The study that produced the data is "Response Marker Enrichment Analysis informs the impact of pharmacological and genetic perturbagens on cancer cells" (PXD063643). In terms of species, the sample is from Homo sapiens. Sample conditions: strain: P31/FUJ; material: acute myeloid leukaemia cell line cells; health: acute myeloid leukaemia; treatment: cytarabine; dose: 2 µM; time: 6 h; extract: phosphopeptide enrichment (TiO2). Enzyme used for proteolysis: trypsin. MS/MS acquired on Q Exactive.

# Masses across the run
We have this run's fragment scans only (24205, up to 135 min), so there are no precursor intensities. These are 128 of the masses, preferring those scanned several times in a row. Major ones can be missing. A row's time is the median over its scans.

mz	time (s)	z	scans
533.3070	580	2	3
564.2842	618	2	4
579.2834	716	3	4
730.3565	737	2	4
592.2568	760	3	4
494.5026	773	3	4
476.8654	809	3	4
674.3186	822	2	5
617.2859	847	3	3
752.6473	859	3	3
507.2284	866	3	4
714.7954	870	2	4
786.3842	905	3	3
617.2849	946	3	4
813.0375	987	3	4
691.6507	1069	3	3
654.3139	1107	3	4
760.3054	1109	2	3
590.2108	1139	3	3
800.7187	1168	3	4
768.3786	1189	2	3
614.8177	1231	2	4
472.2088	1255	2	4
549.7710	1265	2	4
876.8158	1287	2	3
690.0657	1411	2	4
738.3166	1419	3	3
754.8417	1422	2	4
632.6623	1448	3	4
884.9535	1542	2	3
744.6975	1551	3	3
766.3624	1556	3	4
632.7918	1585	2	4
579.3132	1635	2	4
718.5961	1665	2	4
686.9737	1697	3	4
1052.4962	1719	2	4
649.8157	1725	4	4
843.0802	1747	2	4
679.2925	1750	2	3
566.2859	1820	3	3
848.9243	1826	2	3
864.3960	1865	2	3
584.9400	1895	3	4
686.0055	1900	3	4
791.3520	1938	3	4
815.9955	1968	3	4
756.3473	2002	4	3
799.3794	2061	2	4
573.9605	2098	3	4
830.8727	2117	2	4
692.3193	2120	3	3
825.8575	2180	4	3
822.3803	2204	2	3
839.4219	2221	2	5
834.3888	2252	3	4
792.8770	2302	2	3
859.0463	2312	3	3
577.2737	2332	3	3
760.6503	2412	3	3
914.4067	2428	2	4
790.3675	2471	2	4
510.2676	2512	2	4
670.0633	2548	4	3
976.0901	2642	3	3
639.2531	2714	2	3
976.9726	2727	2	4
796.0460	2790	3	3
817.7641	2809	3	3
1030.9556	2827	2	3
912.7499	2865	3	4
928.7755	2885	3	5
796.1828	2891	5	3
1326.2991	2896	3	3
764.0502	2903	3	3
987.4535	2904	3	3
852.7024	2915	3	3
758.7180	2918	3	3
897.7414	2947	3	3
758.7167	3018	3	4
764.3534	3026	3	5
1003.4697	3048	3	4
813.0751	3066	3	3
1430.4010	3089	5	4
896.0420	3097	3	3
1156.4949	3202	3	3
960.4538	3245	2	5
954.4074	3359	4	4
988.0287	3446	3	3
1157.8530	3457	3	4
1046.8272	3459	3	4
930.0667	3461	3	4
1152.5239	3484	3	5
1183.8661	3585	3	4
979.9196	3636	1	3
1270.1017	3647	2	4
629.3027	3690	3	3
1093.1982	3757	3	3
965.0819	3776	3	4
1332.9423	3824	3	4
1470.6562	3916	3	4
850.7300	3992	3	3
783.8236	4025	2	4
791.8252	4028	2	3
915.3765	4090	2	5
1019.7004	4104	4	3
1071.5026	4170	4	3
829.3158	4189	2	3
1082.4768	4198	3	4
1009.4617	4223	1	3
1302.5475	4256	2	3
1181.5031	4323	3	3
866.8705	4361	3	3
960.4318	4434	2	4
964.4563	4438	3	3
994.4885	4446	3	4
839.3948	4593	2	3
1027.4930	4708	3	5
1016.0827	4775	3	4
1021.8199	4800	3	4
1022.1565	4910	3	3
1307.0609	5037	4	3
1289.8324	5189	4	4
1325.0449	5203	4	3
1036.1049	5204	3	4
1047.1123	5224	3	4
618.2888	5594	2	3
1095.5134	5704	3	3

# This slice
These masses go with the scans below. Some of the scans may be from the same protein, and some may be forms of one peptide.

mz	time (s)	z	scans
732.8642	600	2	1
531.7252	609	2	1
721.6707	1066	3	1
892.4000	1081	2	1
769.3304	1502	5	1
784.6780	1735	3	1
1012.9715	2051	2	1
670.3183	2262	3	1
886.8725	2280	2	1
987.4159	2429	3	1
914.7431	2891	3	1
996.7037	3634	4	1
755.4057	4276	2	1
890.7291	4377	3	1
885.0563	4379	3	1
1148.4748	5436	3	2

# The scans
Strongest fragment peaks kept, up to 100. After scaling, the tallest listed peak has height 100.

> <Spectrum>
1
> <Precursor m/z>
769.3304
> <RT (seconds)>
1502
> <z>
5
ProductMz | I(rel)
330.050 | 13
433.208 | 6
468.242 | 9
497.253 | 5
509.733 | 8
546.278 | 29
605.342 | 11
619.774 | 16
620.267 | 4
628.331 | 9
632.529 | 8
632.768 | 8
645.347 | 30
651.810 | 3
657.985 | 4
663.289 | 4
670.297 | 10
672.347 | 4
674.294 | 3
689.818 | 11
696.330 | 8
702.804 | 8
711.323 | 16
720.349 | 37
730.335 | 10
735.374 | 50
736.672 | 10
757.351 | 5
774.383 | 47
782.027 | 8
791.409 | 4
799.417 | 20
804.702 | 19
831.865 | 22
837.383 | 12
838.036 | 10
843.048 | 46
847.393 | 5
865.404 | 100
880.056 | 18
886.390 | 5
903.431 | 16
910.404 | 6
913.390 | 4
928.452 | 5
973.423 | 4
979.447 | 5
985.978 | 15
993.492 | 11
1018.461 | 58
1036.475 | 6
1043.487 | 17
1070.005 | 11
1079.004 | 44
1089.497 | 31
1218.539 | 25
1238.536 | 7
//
Assignments: 546.278 b4+; 645.347 b5+ +V; 774.383 b6+ +E; 903.431 b7+ +E; 1018.461 b8+ +D; 509.733 b8++; 1089.497 b9+ +A; 1218.539 b10+ +E; 847.393 y8-H3PO4+; 1070.005 y19-H3PO4++; 605.342 internal PEIHK
Peptide matches:
1. FRNQVEEDAEDSGEADDEEKPEIHKPGQN(deam)S(ph)FSK	likely, 65%
2. FRNQVEEDAEDSGEADDEEKPEIHKPGQ(deam)NS(ph)FSK	unlikely, 20%
3. FRNQVEEDAEDS(ph)GEADDEEKPEIHKPGQNSFSK isolated at M+1	unlikely, 5%
Protein: WD repeat and HMG-box DNA-binding protein 1 (WDHD1, O75717)

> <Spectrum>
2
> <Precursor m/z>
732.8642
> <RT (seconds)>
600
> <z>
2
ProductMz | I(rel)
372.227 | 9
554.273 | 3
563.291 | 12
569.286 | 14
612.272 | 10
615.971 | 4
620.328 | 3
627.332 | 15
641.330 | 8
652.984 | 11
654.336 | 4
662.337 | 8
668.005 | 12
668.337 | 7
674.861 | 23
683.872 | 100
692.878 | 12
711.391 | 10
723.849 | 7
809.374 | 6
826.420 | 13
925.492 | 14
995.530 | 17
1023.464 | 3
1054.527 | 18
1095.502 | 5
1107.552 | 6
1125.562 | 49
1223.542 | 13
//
Assignments: 372.227 y3+ +PQK; 809.374 y6+ +NRS(ph); 1023.464 y8+ +VD; 1223.542 y10+ +AE; 612.272 y10++; 711.391 y6-H3PO4+; 826.420 y7-H3PO4+; 925.492 y8-H3PO4+; 1054.527 y9-H3PO4+; 1125.562 y10-H3PO4+; 563.291 y10-H3PO4++; 627.332 y11-H3PO4++; 995.530 b9-H3PO4+; 683.872 parent-H3PO4++; 723.849 parent-H2O++
Peptide matches:
1. LKAEVDNRS(ph)PQK	confident, 99%
Protein: ORC ubiquitin ligase 1 (OBI1, Q5W0B1)

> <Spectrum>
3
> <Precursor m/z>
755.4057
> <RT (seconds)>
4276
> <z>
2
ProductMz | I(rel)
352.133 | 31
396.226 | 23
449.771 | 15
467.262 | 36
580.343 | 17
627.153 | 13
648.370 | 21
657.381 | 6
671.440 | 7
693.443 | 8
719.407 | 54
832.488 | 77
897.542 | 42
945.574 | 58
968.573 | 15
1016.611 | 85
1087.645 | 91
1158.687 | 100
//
Assignments: 648.370 y6+; 719.407 y7+ +A; 832.488 y8+ +L; 945.574 y9+ +I; 1016.611 y10+ +A; 1087.645 y11+ +A; 1158.687 y12+ +A; 396.226 b5-H3PO4+; 467.262 b6-H3PO4+; 580.343 b7-H3PO4+
Peptide matches:
1. S(ph)ALAAAILATTLTGR	confident, 99%
Protein: Centrosomal protein of 89 kDa (CEP89, Q96ST8)

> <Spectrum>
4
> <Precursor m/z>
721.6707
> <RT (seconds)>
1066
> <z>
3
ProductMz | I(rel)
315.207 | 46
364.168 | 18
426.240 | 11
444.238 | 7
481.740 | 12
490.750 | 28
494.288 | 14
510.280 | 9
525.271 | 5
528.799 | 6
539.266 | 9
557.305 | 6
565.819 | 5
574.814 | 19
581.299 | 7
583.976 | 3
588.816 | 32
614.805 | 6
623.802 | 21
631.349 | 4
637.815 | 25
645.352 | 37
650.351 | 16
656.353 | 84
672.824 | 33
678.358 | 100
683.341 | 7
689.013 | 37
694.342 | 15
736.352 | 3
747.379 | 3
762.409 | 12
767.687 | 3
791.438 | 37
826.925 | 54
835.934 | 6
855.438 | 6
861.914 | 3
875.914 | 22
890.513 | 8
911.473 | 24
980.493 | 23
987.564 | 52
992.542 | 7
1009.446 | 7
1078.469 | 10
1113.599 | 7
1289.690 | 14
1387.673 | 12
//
Assignments: 315.207 y3+ +PAK; 444.238 y4+ +E; 581.299 y5+ +H; 678.358 y6+ +P; 791.438 y7+ +L; 890.513 y8+ +V; 987.564 y9+ +P; 494.288 y9++; 736.352 b6+; 1009.446 b9+ +SEG; 426.240 y4-H2O+; 528.799 y10-H3PO4++; 1113.599 y11-H3PO4+; 557.305 y11-H3PO4++; 510.280 b5-H3PO4+; 911.473 b9-H3PO4+; 1078.469 b10-H3PO4+; 1387.673 b13-H3PO4+; 694.342 b13-H3PO4++; 875.914 b16-H3PO4++; 689.013 parent-H3PO4+++
Peptide matches:
1. VRANS(ph)KSEGS(ph)PVLPHEPAK	probable, 90%
2. VRANSKS(ph)EGS(ph)PVLPHEPAK	unlikely, 10%
The peaks do not settle the modification site.
Protein: TRAF2 and NCK-interacting protein kinase (TNIK, Q9UKE5)

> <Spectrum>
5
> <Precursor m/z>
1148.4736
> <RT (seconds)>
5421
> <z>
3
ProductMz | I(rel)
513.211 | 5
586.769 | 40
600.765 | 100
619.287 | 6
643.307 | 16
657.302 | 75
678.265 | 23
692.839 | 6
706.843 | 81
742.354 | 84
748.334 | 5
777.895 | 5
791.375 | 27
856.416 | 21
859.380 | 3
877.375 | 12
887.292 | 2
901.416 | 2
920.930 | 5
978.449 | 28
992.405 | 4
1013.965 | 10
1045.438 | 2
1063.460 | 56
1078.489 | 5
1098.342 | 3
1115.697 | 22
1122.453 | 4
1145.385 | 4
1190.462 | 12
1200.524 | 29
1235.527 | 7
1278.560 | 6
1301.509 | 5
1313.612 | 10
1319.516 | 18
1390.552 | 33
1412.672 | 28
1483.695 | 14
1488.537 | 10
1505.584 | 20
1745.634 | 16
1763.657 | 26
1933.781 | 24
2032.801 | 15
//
Assignments: none made
Peptide matches: no reliable match

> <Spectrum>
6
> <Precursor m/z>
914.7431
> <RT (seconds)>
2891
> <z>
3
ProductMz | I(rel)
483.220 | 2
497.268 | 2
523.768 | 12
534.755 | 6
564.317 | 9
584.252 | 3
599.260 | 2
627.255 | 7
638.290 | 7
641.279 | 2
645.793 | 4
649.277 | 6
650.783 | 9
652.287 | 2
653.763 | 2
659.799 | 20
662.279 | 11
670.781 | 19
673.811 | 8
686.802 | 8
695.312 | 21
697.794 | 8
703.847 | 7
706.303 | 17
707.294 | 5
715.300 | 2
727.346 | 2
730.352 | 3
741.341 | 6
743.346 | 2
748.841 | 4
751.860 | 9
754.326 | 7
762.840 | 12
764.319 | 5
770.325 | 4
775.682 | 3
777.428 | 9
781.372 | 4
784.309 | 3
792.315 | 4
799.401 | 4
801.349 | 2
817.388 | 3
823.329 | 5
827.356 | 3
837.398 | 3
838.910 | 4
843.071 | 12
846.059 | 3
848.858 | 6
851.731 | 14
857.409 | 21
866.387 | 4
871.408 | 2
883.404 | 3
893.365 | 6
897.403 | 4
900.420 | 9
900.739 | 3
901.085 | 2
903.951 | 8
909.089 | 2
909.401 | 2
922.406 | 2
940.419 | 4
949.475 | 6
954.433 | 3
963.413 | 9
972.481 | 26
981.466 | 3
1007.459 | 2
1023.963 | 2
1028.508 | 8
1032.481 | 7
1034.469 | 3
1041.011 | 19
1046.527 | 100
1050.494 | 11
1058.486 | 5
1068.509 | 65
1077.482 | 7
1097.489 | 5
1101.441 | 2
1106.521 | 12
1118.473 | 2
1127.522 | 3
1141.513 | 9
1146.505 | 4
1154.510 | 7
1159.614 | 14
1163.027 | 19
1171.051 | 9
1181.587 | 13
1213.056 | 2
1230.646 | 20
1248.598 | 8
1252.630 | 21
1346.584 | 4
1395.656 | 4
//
Assignments: 1046.527 y8+; 523.768 y8++; 1007.459 y16++; 1106.521 b9+; 1028.508 y8-H2O+; 638.290 y10-NH3++
Peptide matches:
1. INEELESQYQQSMDSKLSGRY(ph)R isolated at M+1	unlikely, 20%
2. IN(deam)EELESQYQQSMDSKLSGRY(ph)R	unlikely, 10%
The extra dalton could be deamidation or an isotope peak.
Protein: Small acidic protein (SMAP, O00193), if the peptide is right

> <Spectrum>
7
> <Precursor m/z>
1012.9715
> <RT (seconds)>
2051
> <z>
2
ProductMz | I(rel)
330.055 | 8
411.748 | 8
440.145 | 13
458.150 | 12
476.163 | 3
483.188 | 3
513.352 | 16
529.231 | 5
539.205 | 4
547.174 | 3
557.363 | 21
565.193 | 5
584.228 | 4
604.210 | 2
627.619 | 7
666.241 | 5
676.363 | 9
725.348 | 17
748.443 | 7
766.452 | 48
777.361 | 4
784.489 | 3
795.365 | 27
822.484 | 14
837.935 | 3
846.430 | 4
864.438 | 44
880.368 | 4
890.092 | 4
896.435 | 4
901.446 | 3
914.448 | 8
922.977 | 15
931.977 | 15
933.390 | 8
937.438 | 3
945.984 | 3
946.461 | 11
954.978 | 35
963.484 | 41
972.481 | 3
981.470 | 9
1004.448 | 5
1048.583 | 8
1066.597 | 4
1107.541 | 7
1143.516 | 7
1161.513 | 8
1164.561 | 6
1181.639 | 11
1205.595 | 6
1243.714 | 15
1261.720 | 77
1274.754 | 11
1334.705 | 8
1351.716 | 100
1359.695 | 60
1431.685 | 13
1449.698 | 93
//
Assignments: 513.352 y4+; 864.438 y7+ +PSS(ph); 1359.695 y12+; 565.193 b6+; 666.241 b7+ +T; 933.390 b10+ +PGL; 1161.513 b12+ +EV; 766.452 y7-H3PO4+; 846.430 y7-H2O+; 1261.720 y12-H3PO4+; 547.174 b6-H2O+; 1143.516 b12-H2O+; 1004.448 parent-NH3++
Peptide matches:
1. SM(ox)GTGDTPGLEVPSS(ph)PLRK	likely, 80%
2. SM(ox)GTGDTPGLEVPS(ph)SPLRK	unlikely, 10%
The peaks do not settle the modification site.
Protein: Zinc finger C3HC-type protein 1 (ZC3HC1, Q86WB0)

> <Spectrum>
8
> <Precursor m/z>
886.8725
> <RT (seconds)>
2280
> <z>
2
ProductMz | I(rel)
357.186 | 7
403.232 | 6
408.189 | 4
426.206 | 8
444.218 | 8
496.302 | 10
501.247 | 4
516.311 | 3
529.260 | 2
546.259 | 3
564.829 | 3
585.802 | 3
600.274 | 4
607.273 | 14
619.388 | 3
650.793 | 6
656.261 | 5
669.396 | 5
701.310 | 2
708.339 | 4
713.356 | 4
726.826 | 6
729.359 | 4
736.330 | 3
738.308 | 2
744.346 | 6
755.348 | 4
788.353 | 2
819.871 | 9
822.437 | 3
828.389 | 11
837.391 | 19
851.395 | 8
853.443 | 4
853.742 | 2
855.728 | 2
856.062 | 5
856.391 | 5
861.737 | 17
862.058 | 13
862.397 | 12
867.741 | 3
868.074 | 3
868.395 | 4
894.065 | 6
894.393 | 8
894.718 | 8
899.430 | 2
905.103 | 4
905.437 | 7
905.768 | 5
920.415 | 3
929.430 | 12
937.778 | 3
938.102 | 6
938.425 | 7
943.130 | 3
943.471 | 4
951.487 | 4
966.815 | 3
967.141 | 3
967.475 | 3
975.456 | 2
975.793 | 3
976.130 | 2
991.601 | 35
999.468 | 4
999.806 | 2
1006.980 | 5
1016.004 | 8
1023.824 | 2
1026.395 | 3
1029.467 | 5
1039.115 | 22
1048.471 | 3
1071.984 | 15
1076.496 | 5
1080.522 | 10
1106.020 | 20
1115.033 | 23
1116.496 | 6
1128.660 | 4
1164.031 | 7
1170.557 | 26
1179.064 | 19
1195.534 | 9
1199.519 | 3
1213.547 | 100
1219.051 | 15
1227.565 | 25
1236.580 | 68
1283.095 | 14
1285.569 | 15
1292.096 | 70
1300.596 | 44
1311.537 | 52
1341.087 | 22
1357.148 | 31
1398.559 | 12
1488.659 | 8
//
Assignments: 1026.395 y9+; 1311.537 y12+ +PST; 656.261 y12++; 1398.559 y13+ +S; 1199.519 b12+; 600.274 b12++; 1029.467 y10-H3PO4+; 1116.496 y11-H3PO4+; 1213.547 y12-H3PO4+; 607.273 y12-H3PO4++; 1300.596 y13-H3PO4+; 650.793 y13-H3PO4++; 701.310 y14-H3PO4++; 1488.659 y15-H3PO4+; 788.353 y16-H3PO4++; 726.826 b15-H3PO4++; 755.348 b16-H3PO4++
Peptide matches:
1. VSSTSPSTGEHELS(ph)AGF	confident, 98%
Protein: C-C chemokine receptor type 1 (CCR1, P32246)

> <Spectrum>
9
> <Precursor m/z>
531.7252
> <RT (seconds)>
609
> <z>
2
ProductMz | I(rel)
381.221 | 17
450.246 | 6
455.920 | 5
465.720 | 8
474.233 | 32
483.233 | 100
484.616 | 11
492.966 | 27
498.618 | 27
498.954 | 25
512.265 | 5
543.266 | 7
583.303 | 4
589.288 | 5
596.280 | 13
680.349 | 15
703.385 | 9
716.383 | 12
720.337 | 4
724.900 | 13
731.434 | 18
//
Assignments: 381.221 y3+ +PHK; 512.265 y4+ +M; 583.303 y5+ +A; 680.349 y6+ +P
Peptide matches:
1. QSS(ph)PAMPHK	likely, 75%
2. QS(ph)SPAMPHK	unlikely, 15%
The peaks do not settle the modification site.
Protein: TRAF2 and NCK-interacting protein kinase (TNIK, Q9UKE5)

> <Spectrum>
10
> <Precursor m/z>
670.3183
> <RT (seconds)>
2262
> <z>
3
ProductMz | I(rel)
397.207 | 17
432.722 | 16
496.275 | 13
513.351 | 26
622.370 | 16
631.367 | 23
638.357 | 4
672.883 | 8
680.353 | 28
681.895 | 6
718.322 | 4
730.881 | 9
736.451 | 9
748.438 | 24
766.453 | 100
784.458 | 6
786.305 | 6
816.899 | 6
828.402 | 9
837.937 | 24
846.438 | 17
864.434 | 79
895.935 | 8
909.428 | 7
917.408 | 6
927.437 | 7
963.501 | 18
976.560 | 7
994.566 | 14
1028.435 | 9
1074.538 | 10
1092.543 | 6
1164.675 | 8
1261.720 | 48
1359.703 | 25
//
Assignments: 513.351 y4+; 680.353 y5+ +S(ph); 864.434 y7+ +PS; 432.722 y7++; 963.501 y8+ +V; 1092.543 y9+ +E; 1359.703 y12+ +PGL; 730.881 y13++ +T; 816.899 y15++ +GD; 895.935 y17++ +GT; 917.408 b10+; 766.453 y7-H3PO4+; 846.438 y7-H2O+; 994.566 y9-H3PO4+; 1074.538 y9-H2O+; 1164.675 y11-H3PO4+; 1261.720 y12-H3PO4+; 631.367 y12-H3PO4++; 681.895 y13-H3PO4++; 786.305 b9-H2O+; 1028.435 b11-H2O+; 397.207 internal PGLE; 496.275 internal PGLEV
Peptide matches:
1. SMGTGDTPGLEVPSS(ph)PLRK	possible, 55%
2. SMGTGDTPGLEVPS(ph)SPLRK	possible, 45%
The peaks do not settle the modification site.
Protein: Zinc finger C3HC-type protein 1 (ZC3HC1, Q86WB0)

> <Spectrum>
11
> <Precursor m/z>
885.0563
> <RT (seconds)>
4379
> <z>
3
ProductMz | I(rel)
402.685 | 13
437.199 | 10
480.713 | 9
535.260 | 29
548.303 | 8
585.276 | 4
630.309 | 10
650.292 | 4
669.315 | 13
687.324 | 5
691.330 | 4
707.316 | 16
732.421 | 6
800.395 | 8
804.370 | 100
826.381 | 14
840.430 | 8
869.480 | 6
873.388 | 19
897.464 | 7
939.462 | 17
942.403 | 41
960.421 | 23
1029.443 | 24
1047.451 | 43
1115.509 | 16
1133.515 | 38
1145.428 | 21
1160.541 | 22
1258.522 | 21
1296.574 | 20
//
Assignments: 535.260 y4+; 650.292 y5+ +D; 707.316 y6+ +G; 804.370 y7+ +P; 402.685 y7++; 1145.428 y10+ +SSS(ph); 1258.522 y11+ +L; 687.324 b8+; 1133.515 b12+; 1296.574 b13+ +Y; 873.388 y8-H3PO4+; 437.199 y8-H3PO4++; 960.421 y9-H3PO4+; 480.713 y9-H3PO4++; 1047.451 y10-H3PO4+; 1160.541 y11-H3PO4+; 630.309 y12-H3PO4++; 669.315 b8-H2O+; 1115.509 b12-H2O+
Peptide matches:
1. SESGGLGVSMVEYVLSSS(ph)PGDSC(cam)LR	probable, 90%
Protein: Pumilio homolog 1 (PUM1, Q14671)

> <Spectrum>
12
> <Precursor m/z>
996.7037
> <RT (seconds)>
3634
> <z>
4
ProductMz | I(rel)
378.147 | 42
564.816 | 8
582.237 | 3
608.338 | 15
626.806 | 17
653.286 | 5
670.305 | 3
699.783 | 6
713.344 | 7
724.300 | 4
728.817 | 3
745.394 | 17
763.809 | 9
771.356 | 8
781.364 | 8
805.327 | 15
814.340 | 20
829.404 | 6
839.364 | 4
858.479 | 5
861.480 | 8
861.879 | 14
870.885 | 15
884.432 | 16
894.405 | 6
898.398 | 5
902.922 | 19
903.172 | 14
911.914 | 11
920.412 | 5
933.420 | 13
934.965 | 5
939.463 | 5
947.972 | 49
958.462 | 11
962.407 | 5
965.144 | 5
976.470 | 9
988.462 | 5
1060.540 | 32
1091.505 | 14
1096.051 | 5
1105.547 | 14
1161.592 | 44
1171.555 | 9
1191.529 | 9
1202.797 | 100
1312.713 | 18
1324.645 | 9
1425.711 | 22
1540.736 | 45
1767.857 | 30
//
Assignments: 608.338 y5+; 745.394 y6+ +H; 858.479 y7+ +L; 1060.540 y9+ +SD; 1161.592 y10+ +T; 1324.645 y11+ +Y; 1425.711 y12+ +T; 713.344 y12++; 1540.736 y13+ +D; 1767.857 y15+ +NL; 884.432 y15++; 378.147 b3+ +S(ph)PL; 1096.051 y19-H2O++; 839.364 b15-H3PO4++; 582.237 internal PPEEE
Peptide matches:
1. S(ph)PLPPEEEAKDEEEDQTLVNLDTYTSDLHFQVSK	likely, 80%
2. SPLPPEEEAKDEEEDQT(ph)LVNLDTYTSDLHFQVSK	unlikely, 10%
The peaks do not settle the modification site.
Protein: Heterogeneous nuclear ribonucleoprotein U-like protein 2 (HNRNPUL2, Q1KMD3)

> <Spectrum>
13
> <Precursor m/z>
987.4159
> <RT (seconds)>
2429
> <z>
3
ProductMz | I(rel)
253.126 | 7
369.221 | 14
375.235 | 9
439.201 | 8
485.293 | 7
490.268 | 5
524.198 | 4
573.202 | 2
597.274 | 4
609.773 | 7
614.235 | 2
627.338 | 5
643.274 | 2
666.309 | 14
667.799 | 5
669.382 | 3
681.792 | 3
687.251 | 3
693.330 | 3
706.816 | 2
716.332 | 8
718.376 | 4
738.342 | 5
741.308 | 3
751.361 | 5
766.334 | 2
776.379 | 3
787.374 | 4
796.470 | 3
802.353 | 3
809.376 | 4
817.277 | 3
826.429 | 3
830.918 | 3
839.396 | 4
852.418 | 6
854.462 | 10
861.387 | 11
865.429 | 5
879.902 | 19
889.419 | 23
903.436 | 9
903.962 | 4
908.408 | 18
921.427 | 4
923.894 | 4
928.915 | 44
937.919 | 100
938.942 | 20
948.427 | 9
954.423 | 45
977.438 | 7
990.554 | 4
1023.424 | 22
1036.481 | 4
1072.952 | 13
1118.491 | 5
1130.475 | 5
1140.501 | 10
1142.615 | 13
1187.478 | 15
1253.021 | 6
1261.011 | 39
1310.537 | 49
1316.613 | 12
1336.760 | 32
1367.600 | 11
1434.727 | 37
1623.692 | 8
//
Assignments: 375.235 y3+ +ISR; 1023.424 y9+; 718.376 b6+; 1140.501 b9+ +FC(cam)D; 667.799 y12-H3PO4++; 861.387 y16-H3PO4++; 1187.478 y21-H3PO4++; 1261.011 y22-H3PO4++; 1310.537 y23-H3PO4++; 977.438 b17-H3PO4++; 954.423 parent-H3PO4+++
Peptide matches:
1. KLVFDDFC(cam)DSSNVS(ph)NKDSSEDDISR isolated at M+1	probable, 85%
Protein: ORC ubiquitin ligase 1 (OBI1, Q5W0B1)

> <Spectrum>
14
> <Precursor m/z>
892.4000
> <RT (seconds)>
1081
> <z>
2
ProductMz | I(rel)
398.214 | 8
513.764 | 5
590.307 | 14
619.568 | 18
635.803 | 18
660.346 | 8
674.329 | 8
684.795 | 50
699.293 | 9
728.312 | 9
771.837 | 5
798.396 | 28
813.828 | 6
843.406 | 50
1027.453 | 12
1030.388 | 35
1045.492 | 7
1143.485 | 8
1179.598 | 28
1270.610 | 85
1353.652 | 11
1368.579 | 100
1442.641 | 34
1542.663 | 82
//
Assignments: 699.293 y5+; 1030.388 y8+ +SED; 1143.485 y9+ +L; 1368.579 y12+ +PGA; 684.795 y12++; 728.312 y13++ +S; 1542.663 y14+ +S; 771.837 y14++; 1045.492 y9-H3PO4+; 1270.610 y12-H3PO4+; 635.803 y12-H3PO4++; 1442.641 b14-H3PO4+; 843.406 parent-H3PO4++
Peptide matches:
1. IQSSPGALSEDKC(cam)S(ph)PK	probable, 90%
Protein: Kinesin-like protein KIF24 (KIF24, Q5T7B8)

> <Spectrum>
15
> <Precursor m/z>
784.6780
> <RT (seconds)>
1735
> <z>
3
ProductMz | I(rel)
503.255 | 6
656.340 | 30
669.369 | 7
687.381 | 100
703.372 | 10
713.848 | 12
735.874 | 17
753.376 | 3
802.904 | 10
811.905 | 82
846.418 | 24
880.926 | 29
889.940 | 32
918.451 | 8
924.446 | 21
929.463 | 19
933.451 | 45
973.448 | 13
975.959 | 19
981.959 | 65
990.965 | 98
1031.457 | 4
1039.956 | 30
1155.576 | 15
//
Assignments: 703.372 y7+; 929.463 y9+ +PE; 1155.576 y11+ +PE; 656.340 y12++ +R; 713.848 y13++ +D; 811.905 y15++ +PV; 1039.956 y19++; 802.904 y15-H2O++; 846.418 y16-H3PO4++; 889.940 y17-H3PO4++; 933.451 y18-H3PO4++; 973.448 y18-H2O++; 990.965 y19-H3PO4++; 1031.457 y19-NH3++
Peptide matches:
1. SWDSSS(ph)PVDRPEPEAASPTTR	confident, 98%
Protein: Zinc finger C3HC-type protein 1 (ZC3HC1, Q86WB0)

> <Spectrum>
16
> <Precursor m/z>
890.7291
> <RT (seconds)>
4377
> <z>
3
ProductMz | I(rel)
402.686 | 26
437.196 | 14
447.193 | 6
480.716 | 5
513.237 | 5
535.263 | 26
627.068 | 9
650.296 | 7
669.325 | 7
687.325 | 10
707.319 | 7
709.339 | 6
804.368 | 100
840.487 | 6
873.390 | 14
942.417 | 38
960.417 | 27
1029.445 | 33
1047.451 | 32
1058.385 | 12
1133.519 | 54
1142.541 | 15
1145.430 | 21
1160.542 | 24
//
Assignments: 535.263 y4+; 650.296 y5+ +D; 707.319 y6+ +G; 804.368 y7+ +P; 402.686 y7++; 1058.385 y9+ +SS(ph); 1145.430 y10+ +S; 687.325 b8+; 873.390 y8-H3PO4+; 437.196 y8-H3PO4++; 960.417 y9-H3PO4+; 480.716 y9-H3PO4++; 1047.451 y10-H3PO4+; 1160.542 y11-H3PO4+; 513.237 b6-H2O+; 669.325 b8-H2O+
Peptide matches:
1. SESGGLGVSM(ox)VEYVLSSS(ph)PGDSC(cam)LR isolated at M+1	probable, 90%
Protein: Pumilio homolog 1 (PUM1, Q14671)

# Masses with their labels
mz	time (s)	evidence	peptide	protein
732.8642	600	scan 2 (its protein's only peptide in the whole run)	LKAEVDNRS(ph)PQK	OBI1 (rests on one peptide)
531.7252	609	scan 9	QSS(ph)PAMPHK (site uncertain)	TNIK
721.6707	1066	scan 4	VRANS(ph)KSEGS(ph)PVLPHEPAK (site uncertain)	TNIK
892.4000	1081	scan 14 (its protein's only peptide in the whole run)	IQSSPGALSEDKC(cam)S(ph)PK	KIF24 (rests on one peptide)
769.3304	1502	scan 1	FRNQVEEDAEDSGEADDEEKPEIHKPGQN(deam)S(ph)FSK (modification uncertain)	WDHD1
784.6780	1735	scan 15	SWDSSS(ph)PVDRPEPEAASPTTR	ZC3HC1
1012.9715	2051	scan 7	SM(ox)GTGDTPGLEVPSS(ph)PLRK (site uncertain)	ZC3HC1
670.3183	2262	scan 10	SMGTGDTPGLEVPSS(ph)PLRK (site uncertain)	ZC3HC1
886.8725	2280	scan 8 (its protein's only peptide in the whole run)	VSSTSPSTGEHELS(ph)AGF	CCR1 (rests on one peptide)
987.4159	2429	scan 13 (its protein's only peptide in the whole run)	KLVFDDFC(cam)DSSNVS(ph)NKDSSEDDISR isolated at M+1	OBI1 (rests on one peptide)
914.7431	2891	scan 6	INEELESQYQQSMDSKLSGRY(ph)R isolated at M+1 (only a guess)	SMAP, if the peptide is right
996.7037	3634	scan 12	S(ph)PLPPEEEAKDEEEDQTLVNLDTYTSDLHFQVSK (site uncertain)	HNRNPUL2
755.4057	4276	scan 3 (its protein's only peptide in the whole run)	S(ph)ALAAAILATTLTGR	CEP89 (rests on one peptide)
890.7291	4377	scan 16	SESGGLGVSM(ox)VEYVLSSS(ph)PGDSC(cam)LR isolated at M+1	PUM1
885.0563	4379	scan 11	SESGGLGVSMVEYVLSSS(ph)PGDSC(cam)LR	PUM1
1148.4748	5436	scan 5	not assigned	-

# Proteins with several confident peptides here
- Scans 2 and 13: 2 peptides of ORC ubiquitin ligase 1 (OBI1, Q5W0B1). These scans cover residues 202-213 and 425-449 of its 726 residues.
- Scans 4 and 9: 2 peptides of TRAF2 and NCK-interacting protein kinase (TNIK, Q9UKE5). These scans cover residues 546-554 and 760-778 of its 1360 residues.
- Scans 7, 10 and 15: 2 peptides of Zinc finger C3HC-type protein 1 (ZC3HC1, Q86WB0). These scans cover residues 354-374 and 381-399 of its 502 residues.